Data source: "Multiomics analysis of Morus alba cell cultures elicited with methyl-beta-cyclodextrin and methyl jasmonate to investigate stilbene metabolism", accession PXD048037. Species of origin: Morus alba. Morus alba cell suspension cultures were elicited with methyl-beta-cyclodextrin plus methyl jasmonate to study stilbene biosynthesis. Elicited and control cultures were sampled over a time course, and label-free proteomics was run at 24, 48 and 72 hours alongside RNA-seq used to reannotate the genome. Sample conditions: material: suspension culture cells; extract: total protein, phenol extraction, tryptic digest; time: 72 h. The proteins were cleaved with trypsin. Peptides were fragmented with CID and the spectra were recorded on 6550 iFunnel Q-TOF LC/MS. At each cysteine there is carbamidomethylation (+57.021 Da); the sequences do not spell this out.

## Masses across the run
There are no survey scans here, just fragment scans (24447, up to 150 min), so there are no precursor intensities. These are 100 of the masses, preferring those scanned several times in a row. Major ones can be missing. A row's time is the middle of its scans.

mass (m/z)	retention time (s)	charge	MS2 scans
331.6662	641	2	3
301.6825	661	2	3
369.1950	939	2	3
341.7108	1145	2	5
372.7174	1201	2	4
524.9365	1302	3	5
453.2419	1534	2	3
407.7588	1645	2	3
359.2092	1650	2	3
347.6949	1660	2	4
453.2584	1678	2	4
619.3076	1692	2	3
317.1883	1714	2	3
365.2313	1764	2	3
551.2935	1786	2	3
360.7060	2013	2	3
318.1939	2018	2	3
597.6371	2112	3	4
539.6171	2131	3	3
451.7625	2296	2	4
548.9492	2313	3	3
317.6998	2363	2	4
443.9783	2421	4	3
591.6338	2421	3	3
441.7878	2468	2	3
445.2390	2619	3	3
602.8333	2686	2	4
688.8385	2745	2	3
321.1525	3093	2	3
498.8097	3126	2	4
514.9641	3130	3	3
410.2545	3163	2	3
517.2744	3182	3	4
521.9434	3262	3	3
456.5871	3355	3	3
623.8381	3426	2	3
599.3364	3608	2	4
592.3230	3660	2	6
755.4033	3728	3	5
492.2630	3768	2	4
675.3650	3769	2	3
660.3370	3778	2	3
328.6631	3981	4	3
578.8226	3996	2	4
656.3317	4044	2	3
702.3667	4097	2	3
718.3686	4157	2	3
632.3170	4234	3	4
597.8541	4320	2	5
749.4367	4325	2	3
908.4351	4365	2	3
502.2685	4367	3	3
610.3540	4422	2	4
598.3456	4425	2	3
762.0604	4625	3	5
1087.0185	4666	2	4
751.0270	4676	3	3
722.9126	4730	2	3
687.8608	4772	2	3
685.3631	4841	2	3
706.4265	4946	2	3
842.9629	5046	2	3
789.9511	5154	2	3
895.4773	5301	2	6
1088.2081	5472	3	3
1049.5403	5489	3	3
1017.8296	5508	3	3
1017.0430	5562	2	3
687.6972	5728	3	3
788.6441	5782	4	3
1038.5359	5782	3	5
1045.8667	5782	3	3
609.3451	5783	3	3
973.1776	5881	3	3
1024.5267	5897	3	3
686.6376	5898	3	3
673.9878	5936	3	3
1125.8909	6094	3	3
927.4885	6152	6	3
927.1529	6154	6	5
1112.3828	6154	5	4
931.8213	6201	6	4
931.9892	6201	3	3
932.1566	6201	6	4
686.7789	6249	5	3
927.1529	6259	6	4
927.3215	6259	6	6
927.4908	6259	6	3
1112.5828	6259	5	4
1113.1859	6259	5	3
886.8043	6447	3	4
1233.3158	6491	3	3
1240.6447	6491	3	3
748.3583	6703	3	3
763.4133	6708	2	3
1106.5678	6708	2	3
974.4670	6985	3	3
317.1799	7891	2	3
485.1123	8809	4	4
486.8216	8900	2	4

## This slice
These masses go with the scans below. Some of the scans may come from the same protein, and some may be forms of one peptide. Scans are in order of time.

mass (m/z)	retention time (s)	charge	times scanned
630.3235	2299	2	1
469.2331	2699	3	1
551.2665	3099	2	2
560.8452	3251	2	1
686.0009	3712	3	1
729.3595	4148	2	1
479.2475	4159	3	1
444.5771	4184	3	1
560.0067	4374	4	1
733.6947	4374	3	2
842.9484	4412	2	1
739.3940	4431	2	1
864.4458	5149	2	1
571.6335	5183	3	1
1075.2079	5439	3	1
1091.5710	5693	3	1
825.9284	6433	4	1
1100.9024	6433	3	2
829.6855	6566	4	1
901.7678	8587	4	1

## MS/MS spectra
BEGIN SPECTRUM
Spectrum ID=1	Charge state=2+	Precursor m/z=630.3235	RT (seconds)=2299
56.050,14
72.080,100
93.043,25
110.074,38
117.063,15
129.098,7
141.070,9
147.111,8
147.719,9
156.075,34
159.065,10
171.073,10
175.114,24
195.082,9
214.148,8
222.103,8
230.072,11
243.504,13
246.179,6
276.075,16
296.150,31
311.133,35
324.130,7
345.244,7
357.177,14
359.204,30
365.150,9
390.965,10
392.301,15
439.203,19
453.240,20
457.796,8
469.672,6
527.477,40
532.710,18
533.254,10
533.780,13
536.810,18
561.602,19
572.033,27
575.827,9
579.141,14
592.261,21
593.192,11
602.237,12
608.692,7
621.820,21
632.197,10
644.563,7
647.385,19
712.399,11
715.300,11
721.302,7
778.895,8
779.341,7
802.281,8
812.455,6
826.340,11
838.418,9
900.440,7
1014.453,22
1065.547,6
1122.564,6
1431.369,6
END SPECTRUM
ID: HGEIDYEAVVK, probability 0.90
Protein: 26S protease regulatory subunit S10B-B-like protein (L484_000876, W9S5D2, Morus notabilis)
Annotation:
| m/z | ion |
|---|---|
| 72.080 | V immonium |
| 110.074 | H immonium |
| 147.111 | y(1) |
| 246.179 | y(2) |
| 324.130 | b(3) |
| 345.244 | y(3) |
| 715.300 | b(6) |
| 826.340 | b(7)-H2O |
| 1014.453 | b(9) |
| 1065.547 | y(9) |
| 1122.564 | y(10) |

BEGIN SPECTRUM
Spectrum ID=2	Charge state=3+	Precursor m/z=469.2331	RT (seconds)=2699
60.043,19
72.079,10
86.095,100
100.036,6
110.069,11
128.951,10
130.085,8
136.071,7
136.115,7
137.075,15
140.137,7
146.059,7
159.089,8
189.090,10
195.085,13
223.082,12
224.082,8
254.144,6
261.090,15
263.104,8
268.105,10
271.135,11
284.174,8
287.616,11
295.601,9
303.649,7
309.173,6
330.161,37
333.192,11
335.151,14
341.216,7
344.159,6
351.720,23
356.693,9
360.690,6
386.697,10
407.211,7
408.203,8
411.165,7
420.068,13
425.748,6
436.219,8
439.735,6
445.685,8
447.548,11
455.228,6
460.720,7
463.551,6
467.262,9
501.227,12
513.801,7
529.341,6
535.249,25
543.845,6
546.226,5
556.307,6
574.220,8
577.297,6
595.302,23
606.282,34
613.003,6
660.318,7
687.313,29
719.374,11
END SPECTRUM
ID: SEGHYIIASDWK, probability 0.99
Protein: Mediator of RNA polymerase II transcription subunit 14 (L484_024576, W9RI64, Morus notabilis)
Annotation:
| m/z | ion |
|---|---|
| 86.095 | L/I immonium |
| 110.069 | H immonium |
| 130.085 | y(1)-NH3 |
| 189.090 | a(2) |
| 287.616 | b(5)++ |
| 303.649 | y(5)++ |
| 333.192 | y(2) |
| 335.151 | b(6)-H2O++ |
| 344.159 | b(6)++ |
| 411.165 | b(4) |
| 436.219 | b(8)++ |
| 463.551 | prec-NH3+++ |
| 535.249 | y(4) |
| 574.220 | b(5) |
| 595.302 | y(10)++ |
| 606.282 | y(5) |
| 687.313 | b(6) |
| 719.374 | y(6) |

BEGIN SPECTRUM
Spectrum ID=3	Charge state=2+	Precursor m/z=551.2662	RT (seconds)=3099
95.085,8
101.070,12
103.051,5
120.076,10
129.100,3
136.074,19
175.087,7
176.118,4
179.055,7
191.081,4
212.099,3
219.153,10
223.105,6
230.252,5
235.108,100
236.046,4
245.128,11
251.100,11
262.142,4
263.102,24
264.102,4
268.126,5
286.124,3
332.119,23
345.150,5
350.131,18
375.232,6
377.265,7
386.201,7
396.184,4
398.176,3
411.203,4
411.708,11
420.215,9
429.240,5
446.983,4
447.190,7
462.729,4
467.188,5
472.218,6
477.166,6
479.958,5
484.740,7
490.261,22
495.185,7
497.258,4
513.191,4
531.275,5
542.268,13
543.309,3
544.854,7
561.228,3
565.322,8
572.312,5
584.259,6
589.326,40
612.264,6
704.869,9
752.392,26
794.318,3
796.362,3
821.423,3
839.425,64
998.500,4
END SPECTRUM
ID: DFSYVDLSR, probability 0.99
Protein: Polygalacturonase inhibitor (L484_028058, W9SID6, Morus notabilis)
Annotation:
| m/z | ion |
|---|---|
| 136.074 | Y immonium |
| 223.105 | internal SY-CO |
| 235.108 | a(2) |
| 245.128 | y(2)-NH3 |
| 251.100 | internal SY |
| 263.102 | b(2) |
| 332.119 | b(3)-H2O |
| 350.131 | b(3) |
| 375.232 | y(3) |
| 411.708 | y(7)-NH3++ |
| 420.215 | y(7)++ |
| 484.740 | y(8)-H2O++ |
| 490.261 | y(4) |
| 495.185 | b(4)-H2O |
| 513.191 | b(4) |
| 589.326 | y(5) |
| 612.264 | b(5) |
| 752.392 | y(6) |
| 821.423 | y(7)-H2O |
| 839.425 | y(7) |

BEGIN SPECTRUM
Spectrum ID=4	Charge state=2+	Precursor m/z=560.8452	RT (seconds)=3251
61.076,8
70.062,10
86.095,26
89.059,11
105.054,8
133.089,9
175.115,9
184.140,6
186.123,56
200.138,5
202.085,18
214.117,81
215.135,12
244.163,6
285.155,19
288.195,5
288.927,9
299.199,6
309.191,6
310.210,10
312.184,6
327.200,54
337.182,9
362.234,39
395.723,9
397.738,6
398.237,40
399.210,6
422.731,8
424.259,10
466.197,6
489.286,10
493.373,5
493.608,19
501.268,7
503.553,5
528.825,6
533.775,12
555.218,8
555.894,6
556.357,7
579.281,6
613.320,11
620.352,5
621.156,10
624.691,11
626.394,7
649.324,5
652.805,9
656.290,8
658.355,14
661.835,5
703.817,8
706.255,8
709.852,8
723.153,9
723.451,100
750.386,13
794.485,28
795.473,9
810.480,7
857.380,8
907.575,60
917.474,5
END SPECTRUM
ID: NVLAPAAPLVR, probability 0.90
Protein: Sulfite reductase [ferredoxin], chloroplastic (L484_015306, W9RR24, Morus notabilis)
Annotation:
| m/z | ion |
|---|---|
| 70.062 | P immonium |
| 86.095 | L/I immonium |
| 175.115 | y(1) |
| 186.123 | a(2) |
| 214.117 | b(2) |
| 309.191 | b(3)-H2O |
| 310.210 | internal PLV |
| 327.200 | b(3) |
| 337.182 | internal PAAP |
| 362.234 | y(7)++ |
| 397.738 | y(8)++ |
| 398.237 | b(4) |
| 626.394 | y(6) |
| 723.451 | y(7) |
| 794.485 | y(8) |
| 907.575 | y(9) |

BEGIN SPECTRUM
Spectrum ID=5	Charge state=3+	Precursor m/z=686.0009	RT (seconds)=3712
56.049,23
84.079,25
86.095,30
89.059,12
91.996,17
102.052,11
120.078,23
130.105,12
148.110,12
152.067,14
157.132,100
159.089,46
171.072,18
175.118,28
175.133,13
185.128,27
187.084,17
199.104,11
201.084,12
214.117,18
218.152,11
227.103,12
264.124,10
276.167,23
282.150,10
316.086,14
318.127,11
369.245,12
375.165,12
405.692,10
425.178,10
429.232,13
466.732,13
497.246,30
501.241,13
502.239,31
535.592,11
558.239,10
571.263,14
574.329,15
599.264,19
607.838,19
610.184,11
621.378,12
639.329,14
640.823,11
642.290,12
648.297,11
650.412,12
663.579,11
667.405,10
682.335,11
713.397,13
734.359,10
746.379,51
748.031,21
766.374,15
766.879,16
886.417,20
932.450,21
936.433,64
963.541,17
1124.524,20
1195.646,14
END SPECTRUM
ID: AITSTDKFEMWGDGLQTR, probability 0.90
Protein: Mediator of RNA polymerase II transcription subunit 14 (L484_024576, W9RI64, Morus notabilis)
Annotation:
| m/z | ion |
|---|---|
| 86.095 | L/I immonium |
| 120.078 | F immonium |
| 157.132 | a(2) |
| 159.089 | W immonium |
| 175.118 | y(1) |
| 185.128 | b(2) |
| 276.167 | y(2) |
| 318.127 | internal MW |
| 466.732 | y(8)++ |
| 497.246 | b(9)++ |
| 571.263 | b(6)-H2O |
| 574.329 | y(5) |
| 734.359 | y(12)++ |
| 746.379 | y(7) |
| 932.450 | y(8) |
| 936.433 | y(16)++ |
| 1124.524 | b(10) |

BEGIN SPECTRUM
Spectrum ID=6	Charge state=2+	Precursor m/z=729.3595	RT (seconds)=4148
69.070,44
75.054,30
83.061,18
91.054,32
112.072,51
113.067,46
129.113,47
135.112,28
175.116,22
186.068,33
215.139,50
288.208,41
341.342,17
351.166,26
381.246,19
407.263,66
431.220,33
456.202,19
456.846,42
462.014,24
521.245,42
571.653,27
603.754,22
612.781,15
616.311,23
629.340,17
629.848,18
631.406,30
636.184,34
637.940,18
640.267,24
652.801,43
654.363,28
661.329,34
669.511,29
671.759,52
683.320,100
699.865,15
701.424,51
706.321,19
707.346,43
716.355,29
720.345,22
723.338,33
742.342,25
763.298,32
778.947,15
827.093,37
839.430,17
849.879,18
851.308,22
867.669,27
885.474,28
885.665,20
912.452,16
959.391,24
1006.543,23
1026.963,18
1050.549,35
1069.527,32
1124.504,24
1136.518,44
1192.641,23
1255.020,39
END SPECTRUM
ID: unknown

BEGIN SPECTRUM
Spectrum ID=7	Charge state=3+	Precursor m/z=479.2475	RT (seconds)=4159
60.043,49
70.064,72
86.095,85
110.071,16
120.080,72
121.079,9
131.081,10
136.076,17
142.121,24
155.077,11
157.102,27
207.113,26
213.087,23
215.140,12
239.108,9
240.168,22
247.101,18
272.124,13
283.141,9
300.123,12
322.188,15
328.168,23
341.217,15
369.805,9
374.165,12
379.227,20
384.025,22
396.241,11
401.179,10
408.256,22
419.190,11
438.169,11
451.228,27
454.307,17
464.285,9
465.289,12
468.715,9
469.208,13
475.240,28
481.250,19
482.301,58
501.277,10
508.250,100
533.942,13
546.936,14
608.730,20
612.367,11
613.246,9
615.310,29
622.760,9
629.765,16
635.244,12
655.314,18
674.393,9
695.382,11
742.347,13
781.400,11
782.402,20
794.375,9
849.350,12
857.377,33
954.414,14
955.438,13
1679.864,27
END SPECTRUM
ID: LTGPIPDSFGEFR, probability 0.99
Protein: Polygalacturonase inhibitor (L484_028058, W9SID6, Morus notabilis)
Annotation:
| m/z | ion |
|---|---|
| 60.043 | S immonium |
| 70.064 | P immonium |
| 86.095 | L/I immonium |
| 120.080 | F immonium |
| 213.087 | internal PD |
| 215.140 | b(2) |
| 322.188 | y(2) |
| 328.168 | y(5)++ |
| 451.228 | y(3) |
| 464.285 | b(5)-H2O |
| 468.715 | y(8)-H2O++ |
| 469.208 | y(8)-NH3++ |
| 482.301 | b(5) |
| 508.250 | y(4) |
| 655.314 | y(5) |
| 742.347 | y(6) |
| 781.400 | b(8) |
| 857.377 | y(7) |
| 954.414 | y(8) |

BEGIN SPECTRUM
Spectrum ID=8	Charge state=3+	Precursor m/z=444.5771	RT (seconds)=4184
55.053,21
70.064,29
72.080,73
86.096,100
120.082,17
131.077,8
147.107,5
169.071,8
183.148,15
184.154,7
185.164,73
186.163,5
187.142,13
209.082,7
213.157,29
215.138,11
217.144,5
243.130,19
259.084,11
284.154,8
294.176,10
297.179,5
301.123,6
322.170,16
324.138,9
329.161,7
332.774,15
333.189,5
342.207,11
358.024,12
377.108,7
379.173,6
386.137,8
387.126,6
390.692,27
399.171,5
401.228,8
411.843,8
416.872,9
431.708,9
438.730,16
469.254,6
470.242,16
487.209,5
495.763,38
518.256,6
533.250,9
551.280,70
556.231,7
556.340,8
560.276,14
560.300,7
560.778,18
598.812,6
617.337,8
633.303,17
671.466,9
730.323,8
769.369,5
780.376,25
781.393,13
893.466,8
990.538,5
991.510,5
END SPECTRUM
ID: VLEPLFYHWK, probability 0.99
Protein: Sulfite reductase [ferredoxin], chloroplastic (L484_015306, W9RR24, Morus notabilis)
Annotation:
| m/z | ion |
|---|---|
| 70.064 | P immonium |
| 72.080 | V immonium |
| 86.096 | L/I immonium |
| 120.082 | F immonium |
| 185.164 | a(2) |
| 213.157 | b(2) |
| 215.138 | internal LE-CO |
| 243.130 | internal LE |
| 333.189 | y(2) |
| 342.207 | b(3) |
| 390.692 | y(5)++ |
| 438.730 | y(6)-NH3++ |
| 470.242 | y(3) |
| 495.763 | y(7)++ |
| 551.280 | y(8)-H2O++ |
| 560.276 | y(8)++ |
| 560.778 | y(8)++ M+1 |
| 633.303 | y(4) |
| 780.376 | y(5) |
| 893.466 | y(6) |
| 990.538 | y(7) |

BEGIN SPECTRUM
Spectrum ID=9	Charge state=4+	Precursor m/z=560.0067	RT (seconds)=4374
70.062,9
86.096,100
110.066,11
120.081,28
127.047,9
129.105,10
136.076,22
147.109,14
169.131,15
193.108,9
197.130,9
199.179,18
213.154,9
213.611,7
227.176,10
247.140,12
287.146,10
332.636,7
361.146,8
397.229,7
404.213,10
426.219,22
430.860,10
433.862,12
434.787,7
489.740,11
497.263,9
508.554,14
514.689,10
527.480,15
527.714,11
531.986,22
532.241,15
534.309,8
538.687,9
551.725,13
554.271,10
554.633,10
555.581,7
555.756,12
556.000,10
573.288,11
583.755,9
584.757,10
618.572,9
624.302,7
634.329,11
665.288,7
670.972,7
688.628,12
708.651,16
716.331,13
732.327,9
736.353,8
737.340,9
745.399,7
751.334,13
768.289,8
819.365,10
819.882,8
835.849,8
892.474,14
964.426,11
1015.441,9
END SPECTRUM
ID: unassigned

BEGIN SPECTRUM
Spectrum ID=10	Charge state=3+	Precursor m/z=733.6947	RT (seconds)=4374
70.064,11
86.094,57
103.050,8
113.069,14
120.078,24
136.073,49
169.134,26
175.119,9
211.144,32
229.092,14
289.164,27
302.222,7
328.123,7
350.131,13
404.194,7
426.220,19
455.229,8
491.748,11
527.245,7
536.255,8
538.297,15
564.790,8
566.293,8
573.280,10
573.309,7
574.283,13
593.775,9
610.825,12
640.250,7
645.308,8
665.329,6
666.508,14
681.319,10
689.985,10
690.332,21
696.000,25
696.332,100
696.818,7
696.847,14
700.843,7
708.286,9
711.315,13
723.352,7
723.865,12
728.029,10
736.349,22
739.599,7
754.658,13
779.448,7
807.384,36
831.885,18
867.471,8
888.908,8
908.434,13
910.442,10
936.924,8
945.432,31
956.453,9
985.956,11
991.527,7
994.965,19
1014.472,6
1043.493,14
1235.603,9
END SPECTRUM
ID: IPVGGNLQSFDYTAYFHNR, probability 0.99
Protein: Polygalacturonase inhibitor (L484_028058, W9SID6, Morus notabilis)
Annotation:
| m/z | ion |
|---|---|
| 70.064 | P immonium |
| 86.094 | L/I immonium |
| 120.078 | F immonium |
| 136.073 | Y immonium |
| 175.119 | y(1) |
| 211.144 | b(2) |
| 229.092 | internal GGN |
| 289.164 | y(2) |
| 404.194 | y(6)++ |
| 426.220 | y(3) |
| 527.245 | y(8)-H2O++ |
| 536.255 | y(8)++ |
| 538.297 | b(6) |
| 573.280 | y(4) |
| 593.775 | y(9)++ |
| 696.000 | y(18)+++ |
| 736.349 | y(5) |
| 779.448 | b(8) |
| 807.384 | y(6) |
| 908.434 | y(7) |
| 936.924 | y(16)-NH3++ |
| 945.432 | y(16)++ |
| 985.956 | y(17)-H2O++ |
| 994.965 | y(17)++ |
| 1043.493 | y(18)++ |

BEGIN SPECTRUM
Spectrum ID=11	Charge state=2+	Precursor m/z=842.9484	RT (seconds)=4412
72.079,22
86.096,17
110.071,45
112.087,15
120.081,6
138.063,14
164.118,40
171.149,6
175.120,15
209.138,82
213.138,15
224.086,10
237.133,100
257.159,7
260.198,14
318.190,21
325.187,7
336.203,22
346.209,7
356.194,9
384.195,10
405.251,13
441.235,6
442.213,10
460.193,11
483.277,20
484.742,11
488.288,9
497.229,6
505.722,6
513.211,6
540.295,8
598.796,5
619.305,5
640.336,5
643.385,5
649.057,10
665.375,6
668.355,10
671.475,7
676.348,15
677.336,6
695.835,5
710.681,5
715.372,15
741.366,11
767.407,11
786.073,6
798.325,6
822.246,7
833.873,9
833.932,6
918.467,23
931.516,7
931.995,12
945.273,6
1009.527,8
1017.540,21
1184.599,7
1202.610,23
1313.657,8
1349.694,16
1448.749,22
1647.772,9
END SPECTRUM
ID: HVVFGQVLEGMDVVR, probability 0.99
Protein: Peptidyl-prolyl cis-trans isomerase (L484_017475, W9QW97, Morus notabilis)
Annotation:
| m/z | ion |
|---|---|
| 72.079 | V immonium |
| 86.096 | L/I immonium |
| 110.071 | H immonium |
| 112.087 | R-NH3 immonium |
| 120.081 | F immonium |
| 175.120 | y(1) |
| 209.138 | a(2) |
| 237.133 | b(2) |
| 257.159 | y(2)-NH3 |
| 318.190 | b(3)-H2O |
| 336.203 | b(3) |
| 483.277 | b(4) |
| 488.288 | y(4) |
| 540.295 | b(5) |
| 668.355 | b(6) |
| 676.348 | y(6) |
| 767.407 | b(7) |
| 833.932 | prec-H2O++ |
| 918.467 | y(8) |
| 1009.527 | b(9) |
| 1017.540 | y(9) |
| 1184.599 | y(11)-H2O |
| 1202.610 | y(11) |
| 1349.694 | y(12) |
| 1448.749 | y(13) |

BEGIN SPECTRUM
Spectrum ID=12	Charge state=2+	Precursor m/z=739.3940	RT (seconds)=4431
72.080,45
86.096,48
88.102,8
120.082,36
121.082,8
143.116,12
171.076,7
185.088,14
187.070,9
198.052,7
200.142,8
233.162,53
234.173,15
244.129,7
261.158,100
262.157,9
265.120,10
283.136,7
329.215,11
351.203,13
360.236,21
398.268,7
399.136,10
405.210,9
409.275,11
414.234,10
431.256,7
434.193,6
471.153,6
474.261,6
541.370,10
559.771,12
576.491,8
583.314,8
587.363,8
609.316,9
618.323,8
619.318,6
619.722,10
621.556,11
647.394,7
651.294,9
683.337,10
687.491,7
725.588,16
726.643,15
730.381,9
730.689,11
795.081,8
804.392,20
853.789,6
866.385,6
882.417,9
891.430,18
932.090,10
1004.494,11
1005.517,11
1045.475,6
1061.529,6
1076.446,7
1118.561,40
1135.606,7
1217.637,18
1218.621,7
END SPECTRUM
ID: IFVGGLSWNVTER, probability 0.99
Protein: Glycine-rich RNA-binding, abscisic acid-inducible protein (L484_017027, W9RWS5, Morus notabilis)
Annotation:
| m/z | ion |
|---|---|
| 72.080 | V immonium |
| 86.096 | L/I immonium |
| 120.082 | F immonium |
| 233.162 | a(2) |
| 261.158 | b(2) |
| 405.210 | y(3) |
| 587.363 | b(6) |
| 609.316 | y(11)++ |
| 618.323 | y(5) |
| 730.381 | prec-H2O++ |
| 804.392 | y(6) |
| 891.430 | y(7) |
| 1061.529 | y(9) |
| 1118.561 | y(10) |
| 1217.637 | y(11) |

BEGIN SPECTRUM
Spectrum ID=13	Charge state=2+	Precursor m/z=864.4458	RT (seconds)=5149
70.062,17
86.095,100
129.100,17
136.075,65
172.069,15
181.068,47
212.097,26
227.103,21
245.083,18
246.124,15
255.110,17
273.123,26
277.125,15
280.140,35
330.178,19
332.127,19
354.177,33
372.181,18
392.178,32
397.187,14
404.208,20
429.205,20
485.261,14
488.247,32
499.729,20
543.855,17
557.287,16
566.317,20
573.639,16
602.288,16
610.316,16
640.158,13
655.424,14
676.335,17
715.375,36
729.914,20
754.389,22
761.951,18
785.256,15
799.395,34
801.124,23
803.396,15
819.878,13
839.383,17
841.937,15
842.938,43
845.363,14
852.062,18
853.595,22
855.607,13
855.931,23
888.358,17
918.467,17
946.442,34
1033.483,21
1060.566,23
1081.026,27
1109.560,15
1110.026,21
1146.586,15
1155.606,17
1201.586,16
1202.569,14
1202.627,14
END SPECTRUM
ID: (carb)-HVVFGQVLEGMDVVR, probability 0.30
Protein: Peptidyl-prolyl cis-trans isomerase (L484_017475, W9QW97, Morus notabilis), if the peptide is right
Annotation:
| m/z | ion |
|---|---|
| 86.095 | L/I immonium |
| 280.140 | b(2) |
| 602.288 | y(5)-NH3 |
| 676.335 | y(6) |
| 855.931 | prec-NH3++ |
| 918.467 | y(8) |
| 1109.560 | b(10) |
| 1202.627 | y(11) |

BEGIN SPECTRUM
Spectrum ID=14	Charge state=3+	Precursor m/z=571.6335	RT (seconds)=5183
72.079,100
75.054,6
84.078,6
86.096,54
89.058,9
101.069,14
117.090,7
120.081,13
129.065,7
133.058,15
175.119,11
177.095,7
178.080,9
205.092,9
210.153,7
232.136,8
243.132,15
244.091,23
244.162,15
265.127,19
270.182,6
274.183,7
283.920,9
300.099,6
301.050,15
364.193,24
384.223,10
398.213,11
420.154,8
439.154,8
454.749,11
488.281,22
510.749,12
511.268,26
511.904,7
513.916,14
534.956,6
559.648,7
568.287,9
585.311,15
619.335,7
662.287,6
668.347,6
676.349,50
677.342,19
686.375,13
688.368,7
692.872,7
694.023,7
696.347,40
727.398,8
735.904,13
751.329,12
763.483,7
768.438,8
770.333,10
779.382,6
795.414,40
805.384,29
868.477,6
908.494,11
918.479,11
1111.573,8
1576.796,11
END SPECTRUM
Compared with scan 11, the neutral mass is about 28.00 Da heavier. The peaks in common include scan 11's y(1), y(4), y(6) and y(8). Shifted by that mass: that scan's b(2) to 265.127, b(3) to 364.193, b(4) to 511.268, b(5) to 568.287, b(6) to 696.347.
ID: (fo)-HVVFGQVLEGMDVVR, probability 0.75
Protein: Peptidyl-prolyl cis-trans isomerase (L484_017475, W9QW97, Morus notabilis), if the peptide is right
Annotation:
| m/z | ion |
|---|---|
| 72.079 | V immonium |
| 86.096 | L/I immonium |
| 101.069 | Q immonium |
| 120.081 | F immonium |
| 175.119 | y(1) |
| 243.132 | internal LE |
| 265.127 | b(2) |
| 274.183 | y(2) |
| 364.193 | b(3) |
| 398.213 | b(7)++ |
| 454.749 | b(8)++ |
| 488.281 | y(4) |
| 511.268 | b(4) |
| 568.287 | b(5) |
| 619.335 | y(5) |
| 668.347 | a(6) |
| 676.349 | y(6) |
| 696.347 | b(6) |
| 795.414 | b(7) |
| 805.384 | y(7) |
| 908.494 | b(8) |
| 918.479 | y(8) |

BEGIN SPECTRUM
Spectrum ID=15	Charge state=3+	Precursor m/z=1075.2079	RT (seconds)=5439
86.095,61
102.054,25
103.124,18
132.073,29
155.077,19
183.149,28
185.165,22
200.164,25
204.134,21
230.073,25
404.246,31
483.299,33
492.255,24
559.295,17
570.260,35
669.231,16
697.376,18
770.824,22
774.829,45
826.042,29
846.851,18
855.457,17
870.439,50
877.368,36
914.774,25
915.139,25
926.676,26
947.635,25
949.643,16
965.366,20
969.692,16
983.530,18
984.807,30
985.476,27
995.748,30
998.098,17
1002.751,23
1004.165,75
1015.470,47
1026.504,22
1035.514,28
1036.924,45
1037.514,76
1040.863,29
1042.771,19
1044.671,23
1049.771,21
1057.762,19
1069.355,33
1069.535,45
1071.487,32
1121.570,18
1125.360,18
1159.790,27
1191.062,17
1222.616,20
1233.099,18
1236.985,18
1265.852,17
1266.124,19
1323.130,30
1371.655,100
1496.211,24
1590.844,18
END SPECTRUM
ID: LTGPIPDSFGEFRGEDFYLVLSHNQLSGK, probability 0.60
Protein: Polygalacturonase inhibitor (L484_028058, W9SID6, Morus notabilis), if the peptide is right
Annotation:
| m/z | ion |
|---|---|
| 86.095 | L/I immonium |
| 102.054 | E immonium |
| 204.134 | y(2) |
| 404.246 | y(4) |
| 870.439 | y(8) |
| 983.530 | y(9) |
| 1037.514 | y(28)+++ |
| 1069.535 | prec-NH3+++ |
| 1323.130 | y(23)++ |
| 1371.655 | y(24)++ |
| 1496.211 | y(27)-H2O++ |

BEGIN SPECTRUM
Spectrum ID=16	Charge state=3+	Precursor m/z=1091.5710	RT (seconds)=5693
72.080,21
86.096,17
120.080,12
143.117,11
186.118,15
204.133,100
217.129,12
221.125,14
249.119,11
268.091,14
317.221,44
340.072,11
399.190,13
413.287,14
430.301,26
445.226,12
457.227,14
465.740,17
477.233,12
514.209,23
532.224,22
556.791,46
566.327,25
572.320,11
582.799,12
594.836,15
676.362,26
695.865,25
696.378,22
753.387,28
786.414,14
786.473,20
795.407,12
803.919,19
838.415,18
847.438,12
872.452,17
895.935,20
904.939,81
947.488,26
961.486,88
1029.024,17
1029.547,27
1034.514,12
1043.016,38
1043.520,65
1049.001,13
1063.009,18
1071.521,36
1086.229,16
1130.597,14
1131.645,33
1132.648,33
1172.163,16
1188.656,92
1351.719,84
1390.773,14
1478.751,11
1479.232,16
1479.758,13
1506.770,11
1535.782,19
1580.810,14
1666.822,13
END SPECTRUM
ID: LIHHAVDSGVTFLDTSDLYGPFTNEILLGK, probability 0.99
Protein: NADP-dependent oxidoreductase domain-containing protein (L484_021760, W9RWA1, Morus notabilis)
Annotation:
| m/z | ion |
|---|---|
| 72.080 | V immonium |
| 86.096 | L/I immonium |
| 120.080 | F immonium |
| 204.133 | y(2) |
| 317.221 | y(3) |
| 430.301 | y(4) |
| 465.740 | b(9)++ |
| 477.233 | internal TFLD |
| 556.791 | b(11)-H2O++ |
| 566.327 | y(10)++ |
| 572.320 | b(5) |
| 594.836 | y(11)++ |
| 676.362 | y(12)++ |
| 695.865 | b(13)++ |
| 753.387 | b(14)++ |
| 786.414 | b(7) |
| 786.473 | y(7) |
| 803.919 | b(15)++ |
| 838.415 | b(16)-H2O++ |
| 847.438 | b(16)++ |
| 895.935 | b(17)-H2O++ |
| 904.939 | b(17)++ |
| 961.486 | b(18)++ |
| 1029.547 | b(10) |
| 1043.016 | b(19)++ |
| 1043.520 | b(19)++ M+1 |
| 1071.521 | b(20)++ |
| 1130.597 | b(11) |
| 1131.645 | y(10) |
| 1132.648 | y(10) M+1 |
| 1188.656 | y(11) |
| 1351.719 | y(12) |
| 1390.773 | b(13) |
| 1478.751 | b(27)++ |

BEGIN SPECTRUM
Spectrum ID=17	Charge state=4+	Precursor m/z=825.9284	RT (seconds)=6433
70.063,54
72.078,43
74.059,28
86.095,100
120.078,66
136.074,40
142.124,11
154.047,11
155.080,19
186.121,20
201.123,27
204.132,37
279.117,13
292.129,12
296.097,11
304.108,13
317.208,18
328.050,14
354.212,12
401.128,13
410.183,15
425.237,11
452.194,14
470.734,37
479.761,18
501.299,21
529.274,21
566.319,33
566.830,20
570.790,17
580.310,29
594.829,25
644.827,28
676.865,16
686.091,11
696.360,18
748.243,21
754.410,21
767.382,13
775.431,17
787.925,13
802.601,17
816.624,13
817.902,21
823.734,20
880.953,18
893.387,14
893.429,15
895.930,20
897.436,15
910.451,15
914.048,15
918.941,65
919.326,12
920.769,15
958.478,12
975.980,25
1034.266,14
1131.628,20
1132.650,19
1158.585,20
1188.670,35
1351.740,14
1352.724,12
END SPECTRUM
ID: LIHHAVDS(fo)GVTFLDTSDLYGPFTNEILLGK, probability 0.30
Protein: NADP-dependent oxidoreductase domain-containing protein (L484_021760, W9RWA1, Morus notabilis), if the peptide is right
Annotation:
| m/z | ion |
|---|---|
| 70.063 | P immonium |
| 72.078 | V immonium |
| 74.059 | y(1)++ |
| 86.095 | L/I immonium |
| 120.078 | F immonium |
| 136.074 | Y immonium |
| 155.080 | internal GP |
| 186.121 | y(2)-H2O |
| 201.123 | internal VT |
| 204.132 | y(2) |
| 470.734 | b(9)-H2O++ |
| 501.299 | b(4) |
| 529.274 | b(10)++ |
| 566.319 | y(10)++ |
| 570.790 | b(11)-H2O++ |
| 594.829 | y(11)++ |
| 767.382 | b(14)++ |
| 817.902 | b(15)++ |
| 918.941 | b(17)++ |
| 958.478 | b(9) |
| 1131.628 | y(10) |
| 1158.585 | b(11) |
| 1188.670 | y(11) |
| 1351.740 | y(12) |

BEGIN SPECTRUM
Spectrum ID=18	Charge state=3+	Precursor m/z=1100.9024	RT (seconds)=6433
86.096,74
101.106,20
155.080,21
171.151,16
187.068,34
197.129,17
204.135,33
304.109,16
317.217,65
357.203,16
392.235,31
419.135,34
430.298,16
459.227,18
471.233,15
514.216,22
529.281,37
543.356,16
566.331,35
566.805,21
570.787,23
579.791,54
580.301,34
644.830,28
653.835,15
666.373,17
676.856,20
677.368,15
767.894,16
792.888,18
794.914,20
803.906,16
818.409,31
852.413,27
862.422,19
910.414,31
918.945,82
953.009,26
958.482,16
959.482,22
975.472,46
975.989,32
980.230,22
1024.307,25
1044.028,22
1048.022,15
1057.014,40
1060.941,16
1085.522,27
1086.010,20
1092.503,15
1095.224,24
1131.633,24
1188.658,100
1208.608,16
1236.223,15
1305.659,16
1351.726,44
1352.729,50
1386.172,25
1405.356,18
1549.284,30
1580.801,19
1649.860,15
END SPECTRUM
ID: (fo)-LIHHAVDSGVTFLDTSDLYGPFTNEILLGK, probability 0.25
Protein: NADP-dependent oxidoreductase domain-containing protein (L484_021760, W9RWA1, Morus notabilis), if the peptide is right
Annotation:
| m/z | ion |
|---|---|
| 86.096 | L/I immonium |
| 101.106 | K immonium |
| 155.080 | internal GP |
| 204.135 | y(2) |
| 317.217 | y(3) |
| 392.235 | b(3) |
| 430.298 | y(4) |
| 529.281 | b(4) |
| 566.331 | y(10)++ |
| 570.787 | b(11)-H2O++ |
| 579.791 | b(11)++ |
| 852.413 | b(16)-H2O++ |
| 918.945 | b(17)++ |
| 958.482 | b(9) |
| 975.472 | b(18)++ |
| 1048.022 | b(19)-H2O++ |
| 1057.014 | b(19)++ |
| 1085.522 | b(20)++ |
| 1095.224 | prec-NH3+++ |
| 1131.633 | y(10) |
| 1188.658 | y(11) |
| 1305.659 | b(12) |
| 1351.726 | y(12) |
| 1352.729 | y(12) M+1 |
| 1549.284 | b(28)++ |
| 1649.860 | y(15)-NH3 |

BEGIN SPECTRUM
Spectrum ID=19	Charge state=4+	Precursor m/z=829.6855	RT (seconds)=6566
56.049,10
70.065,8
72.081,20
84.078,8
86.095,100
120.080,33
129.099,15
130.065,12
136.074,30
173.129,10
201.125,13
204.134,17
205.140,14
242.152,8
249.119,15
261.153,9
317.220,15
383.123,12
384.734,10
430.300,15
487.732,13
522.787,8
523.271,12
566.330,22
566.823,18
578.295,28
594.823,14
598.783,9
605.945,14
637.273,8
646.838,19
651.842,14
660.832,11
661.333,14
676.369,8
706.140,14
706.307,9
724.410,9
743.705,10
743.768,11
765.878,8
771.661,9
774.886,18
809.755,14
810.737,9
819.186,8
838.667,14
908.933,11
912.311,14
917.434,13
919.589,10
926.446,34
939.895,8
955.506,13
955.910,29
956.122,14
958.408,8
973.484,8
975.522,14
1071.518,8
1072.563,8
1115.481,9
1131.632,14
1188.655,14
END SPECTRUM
ID: unidentified

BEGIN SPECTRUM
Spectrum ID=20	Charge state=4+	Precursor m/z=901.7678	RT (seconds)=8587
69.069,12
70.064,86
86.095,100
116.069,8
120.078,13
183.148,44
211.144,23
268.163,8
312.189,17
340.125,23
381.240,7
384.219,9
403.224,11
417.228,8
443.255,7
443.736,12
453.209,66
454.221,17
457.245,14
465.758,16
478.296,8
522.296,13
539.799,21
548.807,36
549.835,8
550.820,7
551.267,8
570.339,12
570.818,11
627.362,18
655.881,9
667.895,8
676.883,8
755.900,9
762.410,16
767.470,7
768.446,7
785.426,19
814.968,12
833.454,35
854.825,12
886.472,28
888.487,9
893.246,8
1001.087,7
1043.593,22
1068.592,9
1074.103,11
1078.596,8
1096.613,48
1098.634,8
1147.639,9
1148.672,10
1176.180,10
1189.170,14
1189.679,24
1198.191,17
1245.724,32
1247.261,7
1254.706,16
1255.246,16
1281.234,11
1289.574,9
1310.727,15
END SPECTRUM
ID: DSHIPVLAPLPIGFAVFVVHLATIPITGTGINPAR, probability 0.99
Protein: Aquaporin PIP2-7 (L484_008370, W9RXC2, Morus notabilis)
Annotation:
| m/z | ion |
|---|---|
| 70.064 | P immonium |
| 86.095 | L/I immonium |
| 120.078 | F immonium |
| 183.148 | internal IP-CO |
| 211.144 | internal IP |
| 268.163 | internal PIG |
| 312.189 | internal TIP |
| 340.125 | b(3) |
| 384.219 | y(8)-H2O++ |
| 417.228 | b(8)++ |
| 443.736 | y(9)++ |
| 453.209 | b(4) |
| 457.245 | y(4) |
| 465.758 | b(9)++ |
| 522.296 | b(10)++ |
| 539.799 | y(11)-H2O++ |
| 548.807 | y(11)++ |
| 570.339 | y(5) |
| 570.818 | b(11)++ |
| 627.362 | y(6) |
| 655.881 | b(13)++ |
| 762.410 | b(7) |
| 785.426 | y(8) |
| 833.454 | b(8) |
| 886.472 | y(9) |
| 1043.593 | b(10) |
| 1074.103 | y(21)++ |
| 1078.596 | y(11)-H2O |
| 1096.613 | y(11) |
| 1147.639 | b(22)++ |
| 1176.180 | y(23)++ |
| 1189.170 | b(23)-H2O++ |
| 1189.679 | b(23)-H2O++ M+1 |
| 1198.191 | b(23)++ |
| 1245.724 | b(24)-H2O++ |
| 1254.706 | b(24)++ |
| 1281.234 | y(25)++ |
| 1310.727 | b(13) |

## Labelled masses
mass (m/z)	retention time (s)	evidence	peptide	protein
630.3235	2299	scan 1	HGEIDYEAVVK	26S protease regulatory subunit S10B-B-like protein (W9S5D2)
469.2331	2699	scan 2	SEGHYIIASDWK	Mediator of RNA polymerase II transcription subunit 14 (W9RI64)
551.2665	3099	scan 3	DFSYVDLSR	Polygalacturonase inhibitor (W9SID6)
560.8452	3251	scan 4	NVLAPAAPLVR	Sulfite reductase [ferredoxin], chloroplastic (W9RR24)
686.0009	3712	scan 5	AITSTDKFEMWGDGLQTR	Mediator of RNA polymerase II transcription subunit 14 (W9RI64)
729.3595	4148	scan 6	unassigned	-
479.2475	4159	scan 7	LTGPIPDSFGEFR	Polygalacturonase inhibitor (W9SID6)
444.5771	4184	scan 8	VLEPLFYHWK	Sulfite reductase [ferredoxin], chloroplastic (W9RR24)
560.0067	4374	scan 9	unassigned	-
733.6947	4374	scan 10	IPVGGNLQSFDYTAYFHNR	Polygalacturonase inhibitor (W9SID6)
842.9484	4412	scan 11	HVVFGQVLEGMDVVR	Peptidyl-prolyl cis-trans isomerase (W9QW97)
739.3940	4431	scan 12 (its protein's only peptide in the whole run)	IFVGGLSWNVTER	Glycine-rich RNA-binding, abscisic acid-inducible protein (W9RWS5) (rests on one peptide)
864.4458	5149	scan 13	(carb)-HVVFGQVLEGMDVVR (only a guess)	Peptidyl-prolyl cis-trans isomerase (W9QW97), if the peptide is right
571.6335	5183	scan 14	(fo)-HVVFGQVLEGMDVVR (uncertain)	Peptidyl-prolyl cis-trans isomerase (W9QW97), if the peptide is right
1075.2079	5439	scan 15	LTGPIPDSFGEFRGEDFYLVLSHNQLSGK (uncertain)	Polygalacturonase inhibitor (W9SID6), if the peptide is right
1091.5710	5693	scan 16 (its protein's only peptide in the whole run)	LIHHAVDSGVTFLDTSDLYGPFTNEILLGK	NADP-dependent oxidoreductase domain-containing protein (W9RWA1) (rests on one peptide)
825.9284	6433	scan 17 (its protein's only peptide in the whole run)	LIHHAVDS(fo)GVTFLDTSDLYGPFTNEILLGK (only a guess)	NADP-dependent oxidoreductase domain-containing protein (W9RWA1), if the peptide is right (rests on one peptide)
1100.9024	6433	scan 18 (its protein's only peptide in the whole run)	(fo)-LIHHAVDSGVTFLDTSDLYGPFTNEILLGK (only a guess)	NADP-dependent oxidoreductase domain-containing protein (W9RWA1), if the peptide is right (rests on one peptide)
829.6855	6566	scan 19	unassigned	-
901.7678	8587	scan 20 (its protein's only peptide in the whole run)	DSHIPVLAPLPIGFAVFVVHLATIPITGTGINPAR	Aquaporin PIP2-7 (W9RXC2) (rests on one peptide)

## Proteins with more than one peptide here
- Scans 2 and 5: 2 peptides of Mediator of RNA polymerase II transcription subunit 14 (L484_024576, W9RI64, Morus notabilis). These scans cover residues 1868-1879 and 2044-2061 of its 2195 residues.
- Scans 3, 7 and 10: 3 peptides of Polygalacturonase inhibitor (L484_028058, W9SID6, Morus notabilis). These scans cover residues 181-193, 218-226 and 304-322 of its 333 residues. Scan 15 may belong here too.
- Scans 4 and 8: 2 peptides of Sulfite reductase [ferredoxin], chloroplastic (L484_015306, W9RR24, Morus notabilis). These scans cover residues 201-211 and 597-606 of its 690 residues.